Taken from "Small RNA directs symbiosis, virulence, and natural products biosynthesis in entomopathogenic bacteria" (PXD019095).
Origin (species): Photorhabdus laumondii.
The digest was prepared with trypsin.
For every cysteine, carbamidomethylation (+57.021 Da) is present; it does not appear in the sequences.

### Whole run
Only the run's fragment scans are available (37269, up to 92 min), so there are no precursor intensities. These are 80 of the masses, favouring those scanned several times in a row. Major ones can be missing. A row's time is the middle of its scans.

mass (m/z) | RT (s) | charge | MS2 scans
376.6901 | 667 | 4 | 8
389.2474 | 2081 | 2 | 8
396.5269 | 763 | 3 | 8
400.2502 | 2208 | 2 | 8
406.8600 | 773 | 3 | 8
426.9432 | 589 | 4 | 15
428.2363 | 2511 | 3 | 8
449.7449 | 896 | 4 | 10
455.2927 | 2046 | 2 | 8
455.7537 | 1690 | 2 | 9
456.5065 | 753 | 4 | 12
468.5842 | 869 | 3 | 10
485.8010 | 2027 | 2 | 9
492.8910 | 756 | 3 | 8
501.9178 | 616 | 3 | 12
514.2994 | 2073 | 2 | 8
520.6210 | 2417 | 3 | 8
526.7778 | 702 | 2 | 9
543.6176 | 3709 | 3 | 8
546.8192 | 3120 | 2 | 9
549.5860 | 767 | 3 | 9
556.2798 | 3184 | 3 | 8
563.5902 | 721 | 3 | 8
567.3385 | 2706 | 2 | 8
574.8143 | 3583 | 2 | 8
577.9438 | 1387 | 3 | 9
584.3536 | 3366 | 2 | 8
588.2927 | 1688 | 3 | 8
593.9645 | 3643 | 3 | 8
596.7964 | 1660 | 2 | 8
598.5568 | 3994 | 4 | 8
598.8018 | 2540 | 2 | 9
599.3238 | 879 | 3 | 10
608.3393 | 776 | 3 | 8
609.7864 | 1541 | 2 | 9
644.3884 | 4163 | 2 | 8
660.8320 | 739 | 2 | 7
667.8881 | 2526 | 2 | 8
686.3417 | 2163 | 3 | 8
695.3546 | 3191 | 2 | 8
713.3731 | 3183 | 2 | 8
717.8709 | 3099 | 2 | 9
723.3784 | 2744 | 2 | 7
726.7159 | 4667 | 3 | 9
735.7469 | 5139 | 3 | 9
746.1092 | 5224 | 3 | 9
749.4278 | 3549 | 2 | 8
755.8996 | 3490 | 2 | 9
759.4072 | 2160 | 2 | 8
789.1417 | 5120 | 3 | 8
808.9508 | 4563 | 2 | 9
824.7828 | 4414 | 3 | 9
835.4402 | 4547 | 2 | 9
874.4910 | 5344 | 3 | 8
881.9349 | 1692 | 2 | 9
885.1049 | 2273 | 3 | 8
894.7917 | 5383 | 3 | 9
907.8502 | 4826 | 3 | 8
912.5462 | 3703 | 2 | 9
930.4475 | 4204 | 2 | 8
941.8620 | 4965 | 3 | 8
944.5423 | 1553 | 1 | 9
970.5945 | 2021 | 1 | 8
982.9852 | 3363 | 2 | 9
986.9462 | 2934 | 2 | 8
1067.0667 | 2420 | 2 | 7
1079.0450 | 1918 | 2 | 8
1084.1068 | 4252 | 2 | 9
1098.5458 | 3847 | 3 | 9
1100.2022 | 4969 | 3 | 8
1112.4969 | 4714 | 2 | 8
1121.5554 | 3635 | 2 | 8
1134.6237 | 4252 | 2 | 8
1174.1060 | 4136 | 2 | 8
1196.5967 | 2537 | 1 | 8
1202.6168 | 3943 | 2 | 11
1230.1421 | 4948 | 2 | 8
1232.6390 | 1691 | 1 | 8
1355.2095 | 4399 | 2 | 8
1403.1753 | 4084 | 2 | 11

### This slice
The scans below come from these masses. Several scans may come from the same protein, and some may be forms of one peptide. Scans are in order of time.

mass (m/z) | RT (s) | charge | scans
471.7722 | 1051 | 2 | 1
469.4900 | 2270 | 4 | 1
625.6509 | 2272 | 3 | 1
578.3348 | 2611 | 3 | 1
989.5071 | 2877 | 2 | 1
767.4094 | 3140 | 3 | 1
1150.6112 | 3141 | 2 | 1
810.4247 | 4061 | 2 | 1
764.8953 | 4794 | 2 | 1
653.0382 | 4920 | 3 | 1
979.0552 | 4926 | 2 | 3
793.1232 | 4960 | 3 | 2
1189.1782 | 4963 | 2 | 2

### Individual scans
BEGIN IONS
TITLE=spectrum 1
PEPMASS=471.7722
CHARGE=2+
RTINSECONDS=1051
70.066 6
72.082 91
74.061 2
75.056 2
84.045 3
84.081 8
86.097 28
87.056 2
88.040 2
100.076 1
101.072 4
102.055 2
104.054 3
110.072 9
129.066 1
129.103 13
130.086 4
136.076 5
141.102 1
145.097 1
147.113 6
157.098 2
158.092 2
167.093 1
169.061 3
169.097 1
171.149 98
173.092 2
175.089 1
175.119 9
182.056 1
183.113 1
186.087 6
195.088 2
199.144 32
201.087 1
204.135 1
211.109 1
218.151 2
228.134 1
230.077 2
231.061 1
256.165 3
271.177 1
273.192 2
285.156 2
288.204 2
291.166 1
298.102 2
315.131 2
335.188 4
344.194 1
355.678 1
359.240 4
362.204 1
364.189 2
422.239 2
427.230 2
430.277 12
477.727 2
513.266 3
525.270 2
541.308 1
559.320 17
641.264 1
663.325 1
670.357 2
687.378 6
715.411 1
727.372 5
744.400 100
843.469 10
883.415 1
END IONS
Candidates:
#1 VVGQEAALR (confidence 99%)
Assignments: 175.119 is y1; 288.204 is y2; 359.240 is y3; 430.277 is y4; 559.320 is y5; 687.378 is y6; 344.194 is y6^2; 744.400 is y7; 843.469 is y8; 422.239 is y8^2; 199.144 is b2; 256.165 is b3; 513.266 is b5; 158.092 is y1-NH3; 271.177 is y2-NH3; 541.308 is y5-H2O; 670.357 is y6-NH3; 335.188 is y6-H2O^2; 727.372 is y7-NH3; 364.189 is y7-NH3^2; 171.149 is a2; 129.103 is internal VG-CO; 157.098 is internal VG; 173.092 is internal EA-CO; 186.087 is internal GQ; 201.087 is internal EA; 285.156 is internal VGQ; 315.131 is internal GQE; 72.082 is imm(V); 84.045 is imm(E-H2O); 86.097 is imm(L/I); 101.072 is imm(Q); 102.055 is imm(E)

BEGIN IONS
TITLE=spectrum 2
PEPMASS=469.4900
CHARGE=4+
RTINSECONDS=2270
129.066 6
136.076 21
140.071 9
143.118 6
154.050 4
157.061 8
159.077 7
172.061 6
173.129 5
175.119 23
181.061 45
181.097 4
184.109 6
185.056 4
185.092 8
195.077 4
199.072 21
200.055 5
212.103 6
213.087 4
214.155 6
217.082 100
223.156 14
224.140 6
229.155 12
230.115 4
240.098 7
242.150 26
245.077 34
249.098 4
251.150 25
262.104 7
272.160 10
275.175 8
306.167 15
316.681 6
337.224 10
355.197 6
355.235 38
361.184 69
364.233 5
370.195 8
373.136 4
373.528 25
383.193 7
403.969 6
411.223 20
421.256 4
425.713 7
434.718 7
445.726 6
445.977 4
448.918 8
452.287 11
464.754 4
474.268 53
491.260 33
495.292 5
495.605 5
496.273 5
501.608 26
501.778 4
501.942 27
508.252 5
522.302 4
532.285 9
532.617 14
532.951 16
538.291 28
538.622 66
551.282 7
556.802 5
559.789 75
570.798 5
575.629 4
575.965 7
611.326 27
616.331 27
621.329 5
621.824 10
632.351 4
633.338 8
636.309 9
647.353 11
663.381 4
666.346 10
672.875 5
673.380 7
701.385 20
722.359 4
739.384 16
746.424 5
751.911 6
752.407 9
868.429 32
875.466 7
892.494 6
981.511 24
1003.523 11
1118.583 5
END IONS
Candidates:
#1 DEQTGLLHLEQHLGER (confidence 99%)
Assignments: 175.119 is y1; 361.184 is y3; 181.097 is y3^2; 474.268 is y4; 611.326 is y5; 306.167 is y5^2; 739.384 is y6; 370.195 is y6^2; 868.429 is y7; 434.718 is y7^2; 981.511 is y8; 491.260 is y8^2; 559.789 is y9^2; 373.528 is y9^3; 616.331 is y10^2; 411.223 is y10^3; 672.875 is y11^2; 448.918 is y11^3; 701.385 is y12^2; 751.911 is y13^2; 501.608 is y13^3; 245.077 is b2; 373.136 is b3; 722.359 is y6-NH3; 425.713 is y7-H2O^2; 551.282 is y9-NH3^2; 217.082 is a2; 159.077 is internal TG; 212.103 is internal QT-H2O; 223.156 is internal LH-CO; 230.115 is internal QT; 251.150 is internal LH; 272.160 is internal TGL; 364.233 is internal LLH; 421.256 is internal GLLH; 508.252 is internal HLEQ; 501.942 is y13^3+i; 673.380 is y11^2+i; 752.407 is y13^2+i

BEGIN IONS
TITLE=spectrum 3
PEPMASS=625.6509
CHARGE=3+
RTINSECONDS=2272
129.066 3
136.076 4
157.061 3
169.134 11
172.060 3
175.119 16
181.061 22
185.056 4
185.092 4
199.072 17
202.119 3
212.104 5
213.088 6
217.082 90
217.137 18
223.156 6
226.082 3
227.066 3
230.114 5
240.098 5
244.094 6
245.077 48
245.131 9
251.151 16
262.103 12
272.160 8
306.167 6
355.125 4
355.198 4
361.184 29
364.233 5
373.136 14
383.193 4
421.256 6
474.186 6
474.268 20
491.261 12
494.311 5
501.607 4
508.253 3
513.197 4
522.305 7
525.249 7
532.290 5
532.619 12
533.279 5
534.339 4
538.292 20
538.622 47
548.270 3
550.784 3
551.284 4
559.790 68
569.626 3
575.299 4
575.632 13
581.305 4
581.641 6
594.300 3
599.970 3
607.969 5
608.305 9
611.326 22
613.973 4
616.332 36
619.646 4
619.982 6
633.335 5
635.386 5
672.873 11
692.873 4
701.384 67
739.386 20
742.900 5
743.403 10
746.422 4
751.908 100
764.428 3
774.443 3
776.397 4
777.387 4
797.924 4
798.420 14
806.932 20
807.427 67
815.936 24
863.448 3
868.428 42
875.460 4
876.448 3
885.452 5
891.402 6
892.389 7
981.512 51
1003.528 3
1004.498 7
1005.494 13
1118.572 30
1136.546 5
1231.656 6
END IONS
The same neutral mass as scan 2, in a different charge state and at about the same time. Shared peaks include that scan's y8, y8^2, y9^2, y10^2, y11^2, y12^2, y13^2 and y13^3.
Candidates:
#1 DEQTGLLHLEQHLGER (confidence 99%)
Assignments: 175.119 is y1; 361.184 is y3; 474.268 is y4; 611.326 is y5; 306.167 is y5^2; 739.386 is y6; 868.428 is y7; 981.512 is y8; 491.261 is y8^2; 1118.572 is y9; 559.790 is y9^2; 1231.656 is y10; 616.332 is y10^2; 672.873 is y11^2; 701.384 is y12^2; 751.908 is y13^2; 501.607 is y13^3; 815.936 is y14^2; 245.077 is b2; 373.136 is b3; 474.186 is b4; 594.300 is y5-NH3; 550.784 is y9-H2O^2; 692.873 is y12-NH3^2; 742.900 is y13-H2O^2; 806.932 is y14-H2O^2; 807.427 is y14-NH3^2; 227.066 is b2-H2O; 355.125 is b3-H2O; 513.197 is b5-H2O; 777.387 is b14-H2O^2; 217.082 is a2; 619.646 is prec-H2O^3; 202.119 is internal QT-CO; 212.104 is internal QT-H2O; 223.156 is internal LH-CO; 230.114 is internal QT; 251.151 is internal LH; 272.160 is internal TGL; 364.233 is internal LLH; 421.256 is internal GLLH; 508.253 is internal HLEQ; 551.284 is y9-H2O^2+i; 619.982 is prec-H2O^3+i

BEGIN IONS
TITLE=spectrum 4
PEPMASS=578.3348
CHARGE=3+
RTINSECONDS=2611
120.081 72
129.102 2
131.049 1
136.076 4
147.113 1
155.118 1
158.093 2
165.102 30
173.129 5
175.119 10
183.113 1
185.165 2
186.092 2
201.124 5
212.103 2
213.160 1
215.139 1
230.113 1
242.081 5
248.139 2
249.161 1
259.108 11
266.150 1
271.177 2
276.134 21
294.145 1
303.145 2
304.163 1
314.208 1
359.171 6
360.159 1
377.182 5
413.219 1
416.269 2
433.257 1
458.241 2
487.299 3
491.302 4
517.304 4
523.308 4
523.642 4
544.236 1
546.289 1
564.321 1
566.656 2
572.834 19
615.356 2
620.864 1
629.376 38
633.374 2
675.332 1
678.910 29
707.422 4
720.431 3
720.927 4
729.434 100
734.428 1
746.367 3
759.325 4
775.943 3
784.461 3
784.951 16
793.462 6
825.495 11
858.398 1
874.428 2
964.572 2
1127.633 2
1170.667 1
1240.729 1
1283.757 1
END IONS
Candidates:
#1 FQTVIYRPLQAGALR (confidence 99%)
Assignments: 175.119 is y1; 487.299 is y5; 615.356 is y6; 825.495 is y8; 491.302 is y9^2; 572.834 is y10^2; 629.376 is y11^2; 678.910 is y12^2; 729.434 is y13^2; 793.462 is y14^2; 276.134 is b2; 377.182 is b3; 158.093 is y1-NH3; 271.177 is y2-NH3; 964.572 is y9-NH3; 1127.633 is y10-NH3; 564.321 is y10-NH3^2; 620.864 is y11-NH3^2; 720.431 is y13-H2O^2; 720.927 is y13-NH3^2; 784.461 is y14-H2O^2; 784.951 is y14-NH3^2; 259.108 is b2-NH3; 359.171 is b3-H2O; 360.159 is b3-NH3; 458.241 is b4-H2O; 248.139 is a2; 173.129 is internal TV-CO; 183.113 is internal TV-H2O; 185.165 is internal VI-CO; 201.124 is internal TV; 212.103 is internal QT-H2O; 213.160 is internal VI; 230.113 is internal QT; 314.208 is internal TVI; 433.257 is internal IYR; 120.081 is imm(F); 136.076 is imm(Y)

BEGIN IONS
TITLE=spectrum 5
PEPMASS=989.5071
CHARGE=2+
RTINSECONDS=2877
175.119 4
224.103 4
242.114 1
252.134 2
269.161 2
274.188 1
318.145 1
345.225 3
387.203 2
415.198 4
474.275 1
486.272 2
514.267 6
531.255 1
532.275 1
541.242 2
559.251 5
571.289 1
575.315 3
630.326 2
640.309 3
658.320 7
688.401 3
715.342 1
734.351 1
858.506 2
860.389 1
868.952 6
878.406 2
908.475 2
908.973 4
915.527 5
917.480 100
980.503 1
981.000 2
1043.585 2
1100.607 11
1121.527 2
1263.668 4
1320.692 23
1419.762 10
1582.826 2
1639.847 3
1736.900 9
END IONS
Candidates:
#1 GSPPGYVGYGQGGILTEAVR (confidence 99%)
Assignments: 175.119 is y1; 274.188 is y2; 345.225 is y3; 575.315 is y5; 688.401 is y6; 858.506 is y8; 915.527 is y9; 1043.585 is y10; 1100.607 is y11; 1263.668 is y12; 1320.692 is y13; 1419.762 is y14; 1582.826 is y15; 1639.847 is y16; 1736.900 is y17; 868.952 is y17^2; 917.480 is y18^2; 242.114 is b3; 559.251 is b6; 658.320 is b7; 715.342 is b8; 878.406 is b9; 908.475 is y18-H2O^2; 908.973 is y18-NH3^2; 224.103 is b3-H2O; 541.242 is b6-H2O; 640.309 is b7-H2O; 860.389 is b9-H2O; 531.255 is a6; 630.326 is a7; 980.503 is prec-H2O^2; 981.000 is prec-NH3^2; 252.134 is internal PPG; 318.145 is internal PGY; 415.198 is internal PPGY; 514.267 is internal PPGYV; 571.289 is internal PPGYVG

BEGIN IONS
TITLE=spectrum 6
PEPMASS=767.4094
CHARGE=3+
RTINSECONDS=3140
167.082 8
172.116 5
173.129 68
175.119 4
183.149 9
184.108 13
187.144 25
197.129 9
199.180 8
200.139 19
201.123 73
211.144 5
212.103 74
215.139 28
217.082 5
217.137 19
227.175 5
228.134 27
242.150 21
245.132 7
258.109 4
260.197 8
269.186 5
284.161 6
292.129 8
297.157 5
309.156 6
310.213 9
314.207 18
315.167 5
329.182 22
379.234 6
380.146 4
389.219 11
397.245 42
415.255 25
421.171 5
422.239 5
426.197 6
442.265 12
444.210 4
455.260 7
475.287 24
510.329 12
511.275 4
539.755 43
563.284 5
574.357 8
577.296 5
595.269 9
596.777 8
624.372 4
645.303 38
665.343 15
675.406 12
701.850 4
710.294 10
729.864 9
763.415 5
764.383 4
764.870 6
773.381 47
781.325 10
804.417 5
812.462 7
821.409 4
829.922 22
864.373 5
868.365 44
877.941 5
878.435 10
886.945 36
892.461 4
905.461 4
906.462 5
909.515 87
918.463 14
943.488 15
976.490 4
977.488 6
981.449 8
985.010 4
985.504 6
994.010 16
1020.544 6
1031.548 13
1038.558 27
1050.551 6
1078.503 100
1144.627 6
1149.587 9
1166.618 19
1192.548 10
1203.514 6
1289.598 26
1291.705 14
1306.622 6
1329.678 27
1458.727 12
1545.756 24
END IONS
Candidates:
#1 SLITINLSEYQEPHTVSQLK (confidence 99%)
Assignments: 260.197 is y2; 475.287 is y4; 574.357 is y5; 675.406 is y6; 812.462 is y7; 909.515 is y8; 455.260 is y8^2; 1038.558 is y9; 1166.618 is y10; 1329.678 is y11; 665.343 is y11^2; 1458.727 is y12; 729.864 is y12^2; 1545.756 is y13; 773.381 is y13^2; 829.922 is y14^2; 886.945 is y15^2; 943.488 is y16^2; 994.010 is y17^2; 1050.551 is y18^2; 201.123 is b2; 314.207 is b3; 415.255 is b4; 1020.544 is y9-H2O; 1149.587 is y10-NH3; 764.383 is y13-H2O^2; 764.870 is y13-NH3^2; 821.409 is y14-NH3^2; 877.941 is y15-H2O^2; 878.435 is y15-NH3^2; 985.010 is y17-H2O^2; 985.504 is y17-NH3^2; 397.245 is b4-H2O; 510.329 is b5-H2O; 624.372 is b6-H2O; 173.129 is a2; 187.144 is internal IT-CO; 197.129 is internal IT-H2O; 199.180 is internal LI-CO; 200.139 is internal IN-CO; 215.139 is internal IT; 217.082 is internal SE; 227.175 is internal LI; 228.134 is internal IN; 258.109 is internal QE; 292.129 is internal YQ; 297.157 is internal NLS-H2O; 315.167 is internal NLS; 329.182 is internal TIN; 380.146 is internal SEY; 421.171 is internal EYQ; 442.265 is internal ITIN; 444.210 is internal NLSE
Probable second peptide in the scan: LQFLINNLTNSQK [z=2] - 242.150 is b2; 389.219 is b3; 577.296 is y5; 804.417 is y7; 918.463 is y8; 1031.548 is y9; 1144.627 is y10; 1291.705 is y11

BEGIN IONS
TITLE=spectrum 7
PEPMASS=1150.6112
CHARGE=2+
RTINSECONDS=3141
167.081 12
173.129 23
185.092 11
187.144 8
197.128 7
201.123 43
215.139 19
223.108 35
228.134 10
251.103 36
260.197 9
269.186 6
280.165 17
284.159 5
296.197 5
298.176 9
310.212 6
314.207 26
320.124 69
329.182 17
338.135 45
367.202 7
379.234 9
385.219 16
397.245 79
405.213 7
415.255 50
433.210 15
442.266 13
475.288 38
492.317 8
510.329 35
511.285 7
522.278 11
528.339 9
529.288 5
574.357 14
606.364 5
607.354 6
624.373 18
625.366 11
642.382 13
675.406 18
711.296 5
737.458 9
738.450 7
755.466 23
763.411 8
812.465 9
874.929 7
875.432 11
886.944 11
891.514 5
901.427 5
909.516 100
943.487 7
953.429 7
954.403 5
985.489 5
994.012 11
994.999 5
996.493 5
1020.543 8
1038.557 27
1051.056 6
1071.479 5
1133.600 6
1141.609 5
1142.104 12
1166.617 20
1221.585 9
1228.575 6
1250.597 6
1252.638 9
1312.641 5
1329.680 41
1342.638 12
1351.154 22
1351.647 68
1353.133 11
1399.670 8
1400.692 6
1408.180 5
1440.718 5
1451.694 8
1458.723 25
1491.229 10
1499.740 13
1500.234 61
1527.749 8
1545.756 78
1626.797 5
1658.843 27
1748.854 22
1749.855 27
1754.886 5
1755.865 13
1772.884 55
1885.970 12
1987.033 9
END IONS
Same neutral mass as scan 6, in a different charge state and at about the same time. Shared peaks include scan 6's y9, y10, y11, y12, y13, y15^2, y16^2 and y17^2.
Candidates:
#1 SLITINLSEYQEPHTVSQLK (confidence 99%)
Assignments: 260.197 is y2; 475.288 is y4; 574.357 is y5; 675.406 is y6; 812.465 is y7; 909.516 is y8; 1038.557 is y9; 1166.617 is y10; 1329.680 is y11; 1458.723 is y12; 1545.756 is y13; 1658.843 is y14; 1772.884 is y15; 886.944 is y15^2; 1885.970 is y16; 943.487 is y16^2; 994.012 is y17^2; 201.123 is b2; 314.207 is b3; 415.255 is b4; 528.339 is b5; 642.382 is b6; 755.466 is b7; 1020.543 is y9-H2O; 1440.718 is y12-H2O; 1527.749 is y13-H2O; 1754.886 is y15-H2O; 1755.865 is y15-NH3; 985.489 is y17-NH3^2; 296.197 is b3-H2O; 397.245 is b4-H2O; 510.329 is b5-H2O; 624.373 is b6-H2O; 737.458 is b7-H2O; 173.129 is a2; 1141.609 is prec-H2O^2; 1142.104 is prec-NH3^2; 187.144 is internal IT-CO; 197.128 is internal IT-H2O; 215.139 is internal IT; 228.134 is internal IN; 329.182 is internal TIN; 442.266 is internal ITIN; 625.366 is b6-H2O+i; 738.450 is b7-H2O+i
Probable second peptide in the scan: SYSLPSLPYSYEALEPHFDKQTMEIHHTK [z=3] - 251.103 is b2; 338.135 is b3; 385.219 is y3; 522.278 is y4; 996.493 is y8; 1252.638 is y10; 1748.854 is y14

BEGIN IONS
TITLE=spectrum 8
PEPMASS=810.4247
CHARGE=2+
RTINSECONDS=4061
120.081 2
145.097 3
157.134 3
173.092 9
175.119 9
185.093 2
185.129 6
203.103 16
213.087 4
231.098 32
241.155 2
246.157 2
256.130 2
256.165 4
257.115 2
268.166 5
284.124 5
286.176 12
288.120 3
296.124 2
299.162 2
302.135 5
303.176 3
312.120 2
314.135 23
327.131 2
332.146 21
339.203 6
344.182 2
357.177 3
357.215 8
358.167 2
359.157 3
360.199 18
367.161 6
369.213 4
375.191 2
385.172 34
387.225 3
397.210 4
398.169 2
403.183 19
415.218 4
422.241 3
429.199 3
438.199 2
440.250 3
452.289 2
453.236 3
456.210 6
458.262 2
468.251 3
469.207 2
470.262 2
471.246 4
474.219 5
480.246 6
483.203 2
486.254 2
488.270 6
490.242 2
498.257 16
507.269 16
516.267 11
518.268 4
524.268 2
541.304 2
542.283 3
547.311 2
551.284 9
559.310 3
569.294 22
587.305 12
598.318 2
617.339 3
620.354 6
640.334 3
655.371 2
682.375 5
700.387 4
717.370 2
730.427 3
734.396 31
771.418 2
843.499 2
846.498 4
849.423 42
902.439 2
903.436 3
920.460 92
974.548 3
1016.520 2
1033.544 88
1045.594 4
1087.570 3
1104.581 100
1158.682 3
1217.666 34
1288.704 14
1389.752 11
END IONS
Candidates:
#1 TETALALADNLFGGAR (confidence 99%)
Assignments: 175.119 is y1; 246.157 is y2; 303.176 is y3; 360.199 is y4; 507.269 is y5; 620.354 is y6; 734.396 is y7; 849.423 is y8; 920.460 is y9; 1033.544 is y10; 1104.581 is y11; 1217.666 is y12; 1288.704 is y13; 1389.752 is y14; 231.098 is b2; 332.146 is b3; 403.183 is b4; 516.267 is b5; 587.305 is b6; 700.387 is b7; 490.242 is y5-NH3; 717.370 is y7-NH3; 903.436 is y9-NH3; 1016.520 is y10-NH3; 213.087 is b2-H2O; 314.135 is b3-H2O; 385.172 is b4-H2O; 498.257 is b5-H2O; 569.294 is b6-H2O; 682.375 is b7-H2O; 203.103 is a2; 375.191 is a4; 488.270 is a5; 559.310 is a6; 145.097 is internal TA-CO; 157.134 is internal AL-CO; 173.092 is internal TA; 185.129 is internal AL; 256.165 is internal ALA; 268.166 is internal TAL-H2O; 284.124 is internal ETA-H2O; 286.176 is internal TAL; 302.135 is internal ETA; 357.215 is internal TALA; 415.218 is internal ETAL; 120.081 is imm(F)

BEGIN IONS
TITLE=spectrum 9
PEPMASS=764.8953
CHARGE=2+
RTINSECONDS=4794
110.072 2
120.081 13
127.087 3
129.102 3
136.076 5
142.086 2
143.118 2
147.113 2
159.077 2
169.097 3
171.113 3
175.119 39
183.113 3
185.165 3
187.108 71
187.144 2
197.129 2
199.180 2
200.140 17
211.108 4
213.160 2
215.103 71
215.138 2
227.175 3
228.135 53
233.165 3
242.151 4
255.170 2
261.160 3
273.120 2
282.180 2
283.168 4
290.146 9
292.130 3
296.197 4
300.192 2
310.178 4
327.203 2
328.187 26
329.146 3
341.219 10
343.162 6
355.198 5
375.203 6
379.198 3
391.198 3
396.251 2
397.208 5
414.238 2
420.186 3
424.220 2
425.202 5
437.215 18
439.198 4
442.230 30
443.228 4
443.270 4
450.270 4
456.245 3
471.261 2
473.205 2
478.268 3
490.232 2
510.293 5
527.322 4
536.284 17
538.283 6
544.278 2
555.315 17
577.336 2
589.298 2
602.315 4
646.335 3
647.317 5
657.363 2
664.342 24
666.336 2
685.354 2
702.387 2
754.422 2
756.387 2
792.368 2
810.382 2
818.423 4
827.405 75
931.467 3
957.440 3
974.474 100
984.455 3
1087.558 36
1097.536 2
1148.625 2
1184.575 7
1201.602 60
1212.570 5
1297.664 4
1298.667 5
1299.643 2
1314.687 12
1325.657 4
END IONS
Candidates:
#1 DVINLFYQVFDR (confidence 99%)
Assignments: 175.119 is y1; 290.146 is y2; 437.215 is y3; 536.284 is y4; 664.342 is y5; 827.405 is y6; 974.474 is y7; 1087.558 is y8; 544.278 is y8^2; 1201.602 is y9; 1314.687 is y10; 215.103 is b2; 328.187 is b3; 442.230 is b4; 555.315 is b5; 702.387 is b6; 273.120 is y2-NH3; 420.186 is y3-NH3; 646.335 is y5-H2O; 647.317 is y5-NH3; 810.382 is y6-NH3; 957.440 is y7-NH3; 1184.575 is y9-NH3; 1297.664 is y10-NH3; 310.178 is b3-H2O; 424.220 is b4-H2O; 425.202 is b4-NH3; 538.283 is b5-NH3; 685.354 is b6-NH3; 187.108 is a2; 300.192 is a3; 414.238 is a4; 527.322 is a5; 756.387 is prec-NH3^2; 185.165 is internal VI-CO; 200.140 is internal IN-CO; 213.160 is internal VI; 228.135 is internal IN; 233.165 is internal LF-CO; 261.160 is internal LF; 292.130 is internal YQ; 327.203 is internal VIN; 341.219 is internal INL; 375.203 is internal NLF; 391.198 is internal YQV; 439.198 is internal FYQ; 490.232 is internal QVFD; 120.081 is imm(F); 136.076 is imm(Y); 443.228 is b4+i; 1298.667 is y10-NH3+i

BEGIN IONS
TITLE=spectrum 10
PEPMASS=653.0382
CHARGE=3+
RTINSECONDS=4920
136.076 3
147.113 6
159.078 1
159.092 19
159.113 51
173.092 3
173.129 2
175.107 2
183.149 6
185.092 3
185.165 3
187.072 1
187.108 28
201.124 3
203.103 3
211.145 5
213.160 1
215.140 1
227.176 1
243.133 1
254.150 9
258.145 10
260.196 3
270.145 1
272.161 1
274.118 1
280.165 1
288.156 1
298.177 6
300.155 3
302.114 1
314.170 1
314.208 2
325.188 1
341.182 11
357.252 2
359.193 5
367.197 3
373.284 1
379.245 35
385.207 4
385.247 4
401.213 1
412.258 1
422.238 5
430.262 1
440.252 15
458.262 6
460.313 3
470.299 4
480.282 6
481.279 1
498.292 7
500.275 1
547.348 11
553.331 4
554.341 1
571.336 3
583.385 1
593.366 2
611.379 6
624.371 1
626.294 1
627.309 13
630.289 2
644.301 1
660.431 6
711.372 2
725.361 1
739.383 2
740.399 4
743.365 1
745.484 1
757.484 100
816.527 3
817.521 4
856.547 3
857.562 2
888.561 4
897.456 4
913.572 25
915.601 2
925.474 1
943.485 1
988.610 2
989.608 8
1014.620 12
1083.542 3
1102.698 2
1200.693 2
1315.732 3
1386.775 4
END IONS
Candidates:
#1 SVATVIADWTGVPLSSLLK (confidence 99%)
Assignments: 147.113 is y1; 260.196 is y2; 373.284 is y3; 460.313 is y4; 547.348 is y5; 660.431 is y6; 757.484 is y7; 379.245 is y7^2; 856.547 is y8; 913.572 is y9; 1014.620 is y10; 1200.693 is y11; 1315.732 is y12; 1386.775 is y13; 187.108 is b2; 258.145 is b3; 359.193 is b4; 458.262 is b5; 943.485 is b9; 341.182 is b4-H2O; 440.252 is b5-H2O; 553.331 is b6-H2O; 624.371 is b7-H2O; 925.474 is b9-H2O; 1083.542 is b11-H2O; 159.113 is a2; 430.262 is a5; 159.078 is internal TG; 173.092 is internal AT; 173.129 is internal TV-CO; 183.149 is internal PL-CO; 185.165 is internal VI-CO; 187.072 is internal AD; 201.124 is internal TV; 211.145 is internal PL; 213.160 is internal VI; 227.176 is internal LL; 254.150 is internal GVP; 270.145 is internal LSS-H2O; 272.161 is internal VAT; 274.118 is internal DW-CO; 280.165 is internal PLS-H2O; 288.156 is internal LSS; 298.177 is internal PLS; 300.155 is internal IAD; 302.114 is internal DW; 314.208 is internal TVI; 385.207 is internal PLSS; 385.247 is internal ATVI; 498.292 is internal PLSSL; 611.379 is internal PLSSLL; 159.092 is imm(W); 554.341 is b6-H2O+i; 857.562 is y8+i

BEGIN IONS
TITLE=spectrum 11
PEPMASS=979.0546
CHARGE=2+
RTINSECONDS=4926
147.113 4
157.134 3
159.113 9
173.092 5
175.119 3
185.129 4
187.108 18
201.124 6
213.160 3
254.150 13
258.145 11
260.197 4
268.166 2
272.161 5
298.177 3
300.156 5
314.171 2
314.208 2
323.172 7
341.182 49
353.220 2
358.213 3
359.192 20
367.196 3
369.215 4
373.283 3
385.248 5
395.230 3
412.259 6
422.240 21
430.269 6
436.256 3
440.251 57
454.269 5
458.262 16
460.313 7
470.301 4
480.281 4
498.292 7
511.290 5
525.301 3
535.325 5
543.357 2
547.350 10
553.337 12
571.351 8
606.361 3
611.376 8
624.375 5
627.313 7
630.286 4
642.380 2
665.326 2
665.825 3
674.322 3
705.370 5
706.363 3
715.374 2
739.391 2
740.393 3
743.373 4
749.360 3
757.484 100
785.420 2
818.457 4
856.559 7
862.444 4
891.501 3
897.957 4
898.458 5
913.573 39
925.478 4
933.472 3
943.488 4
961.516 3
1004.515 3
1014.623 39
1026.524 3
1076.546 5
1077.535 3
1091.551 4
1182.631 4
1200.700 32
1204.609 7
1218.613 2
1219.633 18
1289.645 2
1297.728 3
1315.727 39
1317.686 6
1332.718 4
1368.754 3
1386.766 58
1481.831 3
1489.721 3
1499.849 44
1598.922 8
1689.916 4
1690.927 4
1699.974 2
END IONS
Same neutral mass as scan 10, in a different charge state and at about the same time. Recurring here: that scan's y5, y7, y8, y9, y10, y11, y12 and y13.
Candidates:
#1 SVATVIADWTGVPLSSLLK (confidence 99%)
Assignments: 147.113 is y1; 260.197 is y2; 373.283 is y3; 460.313 is y4; 547.350 is y5; 757.484 is y7; 856.559 is y8; 913.573 is y9; 1014.623 is y10; 1200.700 is y11; 1315.727 is y12; 1386.766 is y13; 1499.849 is y14; 1598.922 is y15; 1699.974 is y16; 187.108 is b2; 258.145 is b3; 359.192 is b4; 458.262 is b5; 571.351 is b6; 642.380 is b7; 943.488 is b9; 1368.754 is y13-H2O; 1481.831 is y14-H2O; 341.182 is b4-H2O; 440.251 is b5-H2O; 553.337 is b6-H2O; 624.375 is b7-H2O; 925.478 is b9-H2O; 1026.524 is b10-H2O; 159.113 is a2; 430.269 is a5; 543.357 is a6; 157.134 is internal IA-CO; 173.092 is internal AT; 185.129 is internal IA; 201.124 is internal TV; 213.160 is internal VI; 254.150 is internal GVP; 272.161 is internal VAT; 298.177 is internal PLS; 300.156 is internal IAD; 314.208 is internal TVI; 385.248 is internal ATVI; 498.292 is internal PLSSL; 611.376 is internal PLSSLL

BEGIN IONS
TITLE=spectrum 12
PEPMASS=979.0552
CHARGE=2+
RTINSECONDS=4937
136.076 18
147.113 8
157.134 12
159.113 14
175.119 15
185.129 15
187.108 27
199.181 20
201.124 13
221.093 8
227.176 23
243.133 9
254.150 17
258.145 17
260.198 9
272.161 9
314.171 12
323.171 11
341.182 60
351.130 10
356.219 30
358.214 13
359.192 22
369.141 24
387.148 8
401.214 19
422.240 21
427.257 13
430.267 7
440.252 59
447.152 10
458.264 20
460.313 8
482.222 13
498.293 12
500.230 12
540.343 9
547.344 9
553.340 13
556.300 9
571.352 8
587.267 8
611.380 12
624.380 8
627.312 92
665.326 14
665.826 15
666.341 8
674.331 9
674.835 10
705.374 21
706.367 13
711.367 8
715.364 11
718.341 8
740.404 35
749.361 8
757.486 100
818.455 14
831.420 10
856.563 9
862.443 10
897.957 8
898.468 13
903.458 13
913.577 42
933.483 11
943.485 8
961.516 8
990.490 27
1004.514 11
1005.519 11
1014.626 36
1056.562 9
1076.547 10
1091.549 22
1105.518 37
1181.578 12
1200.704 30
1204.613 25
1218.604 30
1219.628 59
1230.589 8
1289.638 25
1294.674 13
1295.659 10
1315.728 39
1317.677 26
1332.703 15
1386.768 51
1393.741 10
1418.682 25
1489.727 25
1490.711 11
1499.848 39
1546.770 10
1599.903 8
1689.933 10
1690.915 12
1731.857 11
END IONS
Same precursor as scan 11 and at about the same time. Shared peaks include scan 11's y7, y8, y9, y10, y11, y12, y13 and y14.
Candidates:
#1 SVATVIADWTGVPLSSLLK (confidence 99%)
Assignments: 147.113 is y1; 260.198 is y2; 460.313 is y4; 547.344 is y5; 757.486 is y7; 856.563 is y8; 913.577 is y9; 1014.626 is y10; 1200.704 is y11; 1315.728 is y12; 1386.768 is y13; 1499.848 is y14; 187.108 is b2; 258.145 is b3; 359.192 is b4; 458.264 is b5; 571.352 is b6; 943.485 is b9; 341.182 is b4-H2O; 440.252 is b5-H2O; 553.340 is b6-H2O; 624.380 is b7-H2O; 159.113 is a2; 430.267 is a5; 254.150 is internal GVP; 272.161 is internal VAT; 498.293 is internal PLSSL; 611.380 is internal PLSSLL

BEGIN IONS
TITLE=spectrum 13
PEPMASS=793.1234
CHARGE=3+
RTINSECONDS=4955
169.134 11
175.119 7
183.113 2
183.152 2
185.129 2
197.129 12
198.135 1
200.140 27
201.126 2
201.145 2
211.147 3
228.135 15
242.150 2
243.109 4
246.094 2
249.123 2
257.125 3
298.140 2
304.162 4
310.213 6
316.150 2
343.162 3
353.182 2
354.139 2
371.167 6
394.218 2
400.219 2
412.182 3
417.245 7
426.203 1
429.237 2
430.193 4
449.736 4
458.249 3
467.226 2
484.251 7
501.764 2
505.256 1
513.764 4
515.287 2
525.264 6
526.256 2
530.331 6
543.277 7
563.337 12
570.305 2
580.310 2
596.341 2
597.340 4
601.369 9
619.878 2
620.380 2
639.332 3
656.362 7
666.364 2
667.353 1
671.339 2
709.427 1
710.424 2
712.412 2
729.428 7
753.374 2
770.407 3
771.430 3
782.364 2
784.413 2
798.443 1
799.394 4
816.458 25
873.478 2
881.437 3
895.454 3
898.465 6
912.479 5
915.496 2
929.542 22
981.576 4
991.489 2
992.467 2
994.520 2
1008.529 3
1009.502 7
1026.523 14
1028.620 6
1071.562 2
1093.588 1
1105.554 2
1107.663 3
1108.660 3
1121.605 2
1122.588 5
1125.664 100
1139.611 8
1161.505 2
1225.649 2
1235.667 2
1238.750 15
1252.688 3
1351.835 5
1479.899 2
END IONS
Candidates:
#1 NIDSLLNQQILPVLSQALLER (confidence 99%)
Assignments: 175.119 is y1; 304.162 is y2; 417.245 is y3; 530.331 is y4; 601.369 is y5; 729.428 is y6; 816.458 is y7; 929.542 is y8; 1028.620 is y9; 1125.664 is y10; 563.337 is y10^2; 1238.750 is y11; 619.878 is y11^2; 1351.835 is y12; 1479.899 is y13; 228.135 is b2; 343.162 is b3; 430.193 is b4; 543.277 is b5; 656.362 is b6; 770.407 is b7; 898.465 is b8; 1026.523 is b9; 1139.611 is b10; 1252.688 is b11; 400.219 is y3-NH3; 798.443 is y7-H2O; 1107.663 is y10-H2O; 412.182 is b4-H2O; 525.264 is b5-H2O; 526.256 is b5-NH3; 639.332 is b6-NH3; 753.374 is b7-NH3; 881.437 is b8-NH3; 1009.502 is b9-NH3; 1121.605 is b10-H2O; 1122.588 is b10-NH3; 1235.667 is b11-NH3; 200.140 is a2; 515.287 is a5; 169.134 is internal PV-CO; 183.113 is internal SL-H2O; 183.152 is internal LP-CO; 185.129 is internal AL; 197.129 is internal PV; 201.126 is internal SL; 211.147 is internal LP; 242.150 is internal QI; 243.109 is internal NQ; 257.125 is internal QQ; 298.140 is internal IDS-H2O; 310.213 is internal LPV; 316.150 is internal IDS; 371.167 is internal NQQ; 429.237 is internal IDSL; 484.251 is internal LNQQ; 596.341 is internal PVLSQA; 198.135 is internal PV+i; 201.145 is a2+i; 620.380 is y11^2+i; 1108.660 is y10-H2O+i

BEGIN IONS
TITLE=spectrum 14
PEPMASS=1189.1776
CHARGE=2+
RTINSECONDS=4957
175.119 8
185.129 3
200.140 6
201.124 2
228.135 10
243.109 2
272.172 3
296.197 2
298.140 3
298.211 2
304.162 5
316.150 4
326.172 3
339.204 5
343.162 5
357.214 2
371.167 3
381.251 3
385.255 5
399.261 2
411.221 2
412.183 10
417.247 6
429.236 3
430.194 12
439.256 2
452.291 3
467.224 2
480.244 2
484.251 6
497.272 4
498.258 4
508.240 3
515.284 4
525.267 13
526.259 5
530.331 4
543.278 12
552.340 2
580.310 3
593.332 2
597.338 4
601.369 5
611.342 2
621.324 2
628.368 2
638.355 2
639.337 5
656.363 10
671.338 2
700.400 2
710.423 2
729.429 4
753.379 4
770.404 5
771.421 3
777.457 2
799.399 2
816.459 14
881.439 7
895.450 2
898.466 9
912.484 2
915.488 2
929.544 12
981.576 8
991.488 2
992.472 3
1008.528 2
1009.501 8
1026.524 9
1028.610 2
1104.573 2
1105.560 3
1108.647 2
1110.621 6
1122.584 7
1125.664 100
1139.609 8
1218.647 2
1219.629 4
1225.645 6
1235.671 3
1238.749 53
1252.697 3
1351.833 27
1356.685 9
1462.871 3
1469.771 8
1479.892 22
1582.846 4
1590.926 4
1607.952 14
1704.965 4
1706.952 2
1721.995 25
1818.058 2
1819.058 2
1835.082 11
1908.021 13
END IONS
Same neutral mass as scan 13, in a different charge state and at about the same time. The peaks in common include scan 13's y6, y7, y8, y9, y10, y11, y12 and y13.
Candidates:
#1 NIDSLLNQQILPVLSQALLER (confidence 99%)
Assignments: 175.119 is y1; 304.162 is y2; 417.247 is y3; 530.331 is y4; 601.369 is y5; 729.429 is y6; 816.459 is y7; 929.544 is y8; 1028.610 is y9; 1125.664 is y10; 1238.749 is y11; 1351.833 is y12; 1479.892 is y13; 1607.952 is y14; 1721.995 is y15; 1835.082 is y16; 228.135 is b2; 343.162 is b3; 430.194 is b4; 543.278 is b5; 656.363 is b6; 770.404 is b7; 898.466 is b8; 1026.524 is b9; 1139.609 is b10; 1252.697 is b11; 1108.647 is y10-NH3; 1462.871 is y13-NH3; 1590.926 is y14-NH3; 1704.965 is y15-NH3; 1818.058 is y16-NH3; 412.183 is b4-H2O; 525.267 is b5-H2O; 638.355 is b6-H2O; 639.337 is b6-NH3; 753.379 is b7-NH3; 881.439 is b8-NH3; 1009.501 is b9-NH3; 1122.584 is b10-NH3; 1235.671 is b11-NH3; 200.140 is a2; 515.284 is a5; 628.368 is a6; 185.129 is internal AL; 201.124 is internal SL; 243.109 is internal NQ; 298.140 is internal IDS-H2O; 298.211 is internal ALL; 316.150 is internal IDS; 371.167 is internal NQQ; 429.236 is internal IDSL; 452.291 is internal QILP; 484.251 is internal LNQQ; 771.421 is b7+i; 1819.058 is y16-NH3+i

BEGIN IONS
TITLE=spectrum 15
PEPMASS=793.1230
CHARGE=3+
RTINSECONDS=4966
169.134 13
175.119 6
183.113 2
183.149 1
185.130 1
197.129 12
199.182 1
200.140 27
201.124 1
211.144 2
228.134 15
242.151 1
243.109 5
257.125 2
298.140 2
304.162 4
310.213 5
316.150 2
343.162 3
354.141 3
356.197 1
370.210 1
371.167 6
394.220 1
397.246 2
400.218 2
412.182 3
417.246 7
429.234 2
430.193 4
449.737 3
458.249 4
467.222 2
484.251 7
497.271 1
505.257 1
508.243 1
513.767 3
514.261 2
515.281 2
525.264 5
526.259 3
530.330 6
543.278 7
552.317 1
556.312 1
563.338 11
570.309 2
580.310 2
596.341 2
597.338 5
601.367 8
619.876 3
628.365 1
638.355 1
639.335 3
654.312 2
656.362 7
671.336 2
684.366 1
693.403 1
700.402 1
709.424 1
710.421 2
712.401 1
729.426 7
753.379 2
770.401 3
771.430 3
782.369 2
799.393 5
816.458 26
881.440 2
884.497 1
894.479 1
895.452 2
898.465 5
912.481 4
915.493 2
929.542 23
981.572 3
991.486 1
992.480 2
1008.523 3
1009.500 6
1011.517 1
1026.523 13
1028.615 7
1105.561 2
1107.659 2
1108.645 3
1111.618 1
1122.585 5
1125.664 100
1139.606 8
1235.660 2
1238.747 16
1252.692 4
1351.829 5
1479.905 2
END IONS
Same precursor as scan 13 and at about the same time. Recurring here: that scan's y7, y8, y9, y10, y10^2, y11, y11^2 and y12.
Candidates:
#1 NIDSLLNQQILPVLSQALLER (confidence 99%)
Assignments: 175.119 is y1; 304.162 is y2; 417.246 is y3; 530.330 is y4; 601.367 is y5; 729.426 is y6; 816.458 is y7; 929.542 is y8; 1028.615 is y9; 1125.664 is y10; 563.338 is y10^2; 1238.747 is y11; 619.876 is y11^2; 1351.829 is y12; 228.134 is b2; 343.162 is b3; 430.193 is b4; 543.278 is b5; 656.362 is b6; 770.401 is b7; 898.465 is b8; 1026.523 is b9; 1139.606 is b10; 1252.692 is b11; 400.218 is y3-NH3; 712.401 is y6-NH3; 1107.659 is y10-H2O; 1108.645 is y10-NH3; 412.182 is b4-H2O; 525.264 is b5-H2O; 638.355 is b6-H2O; 639.335 is b6-NH3; 753.379 is b7-NH3; 881.440 is b8-NH3; 1009.500 is b9-NH3; 1122.585 is b10-NH3; 1235.660 is b11-NH3; 200.140 is a2; 515.281 is a5; 628.365 is a6; 1111.618 is a10; 169.134 is internal PV-CO; 183.113 is internal SL-H2O; 183.149 is internal LP-CO; 185.130 is internal AL; 197.129 is internal PV; 201.124 is internal SL; 211.144 is internal LP; 242.151 is internal QI; 243.109 is internal NQ; 257.125 is internal QQ; 298.140 is internal IDS-H2O; 310.213 is internal LPV; 316.150 is internal IDS; 356.197 is internal LNQ; 370.210 is internal QQI; 371.167 is internal NQQ; 397.246 is internal PVLS; 429.234 is internal IDSL; 484.251 is internal LNQQ; 596.341 is internal PVLSQA; 526.259 is b5-H2O+i

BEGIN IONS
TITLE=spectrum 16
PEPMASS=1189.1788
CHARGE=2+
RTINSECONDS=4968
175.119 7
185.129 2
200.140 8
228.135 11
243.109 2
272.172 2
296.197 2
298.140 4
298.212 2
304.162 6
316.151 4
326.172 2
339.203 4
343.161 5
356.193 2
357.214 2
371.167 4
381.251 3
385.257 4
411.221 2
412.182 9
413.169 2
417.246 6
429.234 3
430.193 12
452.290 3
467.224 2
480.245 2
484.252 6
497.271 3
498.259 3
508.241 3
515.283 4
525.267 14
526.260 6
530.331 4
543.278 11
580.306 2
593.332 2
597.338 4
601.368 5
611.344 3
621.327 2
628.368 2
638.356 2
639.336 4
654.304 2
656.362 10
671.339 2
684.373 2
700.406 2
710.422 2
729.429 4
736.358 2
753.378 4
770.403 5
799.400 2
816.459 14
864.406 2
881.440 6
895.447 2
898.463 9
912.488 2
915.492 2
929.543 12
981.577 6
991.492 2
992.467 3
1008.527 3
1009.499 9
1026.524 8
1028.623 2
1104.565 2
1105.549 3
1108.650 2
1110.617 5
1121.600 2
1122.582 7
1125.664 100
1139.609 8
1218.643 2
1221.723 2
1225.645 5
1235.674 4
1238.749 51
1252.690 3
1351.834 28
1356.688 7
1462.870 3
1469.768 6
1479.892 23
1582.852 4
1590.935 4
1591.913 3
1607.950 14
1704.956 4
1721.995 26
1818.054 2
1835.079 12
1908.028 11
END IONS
Same precursor as scan 14 and at about the same time. The peaks in common include that scan's y8, y10, y11, y12, y13, y14, y15 and y16.
Candidates:
#1 NIDSLLNQQILPVLSQALLER (confidence 99%)
Assignments: 175.119 is y1; 304.162 is y2; 417.246 is y3; 530.331 is y4; 601.368 is y5; 729.429 is y6; 816.459 is y7; 929.543 is y8; 1125.664 is y10; 1238.749 is y11; 1351.834 is y12; 1479.892 is y13; 1607.950 is y14; 1721.995 is y15; 1835.079 is y16; 228.135 is b2; 343.161 is b3; 430.193 is b4; 543.278 is b5; 656.362 is b6; 770.403 is b7; 898.463 is b8; 1026.524 is b9; 1139.609 is b10; 1252.690 is b11; 1221.723 is y11-NH3; 1462.870 is y13-NH3; 1590.935 is y14-NH3; 1704.956 is y15-NH3; 1818.054 is y16-NH3; 412.182 is b4-H2O; 413.169 is b4-NH3; 525.267 is b5-H2O; 638.356 is b6-H2O; 639.336 is b6-NH3; 753.378 is b7-NH3; 881.440 is b8-NH3; 1009.499 is b9-NH3; 1121.600 is b10-H2O; 1122.582 is b10-NH3; 1235.674 is b11-NH3; 200.140 is a2; 515.283 is a5; 628.368 is a6; 185.129 is internal AL; 243.109 is internal NQ; 298.140 is internal IDS-H2O; 298.212 is internal ALL; 316.151 is internal IDS; 356.193 is internal LNQ; 371.167 is internal NQQ; 429.234 is internal IDSL; 452.290 is internal QILP; 484.252 is internal LNQQ; 1591.913 is y14-NH3+i

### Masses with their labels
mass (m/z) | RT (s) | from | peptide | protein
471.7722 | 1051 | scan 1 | VVGQEAALR | tssH
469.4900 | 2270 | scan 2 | DEQTGLLHLEQHLGER | tssH
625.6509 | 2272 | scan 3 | DEQTGLLHLEQHLGER | tssH
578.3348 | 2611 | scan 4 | FQTVIYRPLQAGALR | tssH
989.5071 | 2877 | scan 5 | GSPPGYVGYGQGGILTEAVR | tssH
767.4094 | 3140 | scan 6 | SLITINLSEYQEPHTVSQLK | tssH
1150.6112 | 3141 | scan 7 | SLITINLSEYQEPHTVSQLK | tssH
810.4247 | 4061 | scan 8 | TETALALADNLFGGAR | tssH
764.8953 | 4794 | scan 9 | DVINLFYQVFDR | tssH
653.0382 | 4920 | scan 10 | SVATVIADWTGVPLSSLLK | tssH
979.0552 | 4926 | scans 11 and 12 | SVATVIADWTGVPLSSLLK | tssH
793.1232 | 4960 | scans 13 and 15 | NIDSLLNQQILPVLSQALLER | tssH
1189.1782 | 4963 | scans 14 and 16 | NIDSLLNQQILPVLSQALLER | tssH

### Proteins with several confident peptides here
- Scans 1, 2, 3, 4, 5, 6, 7, 8, 9, 10, 11, 12, 13, 14, 15 and 16: 9 peptides of Type VI secretion system ATPase TssH (tssH, A0A6L9JWV4). These scans cover residues 550-593, 627-682, 700-711, 775-789 and 834-854 of its 893 residues.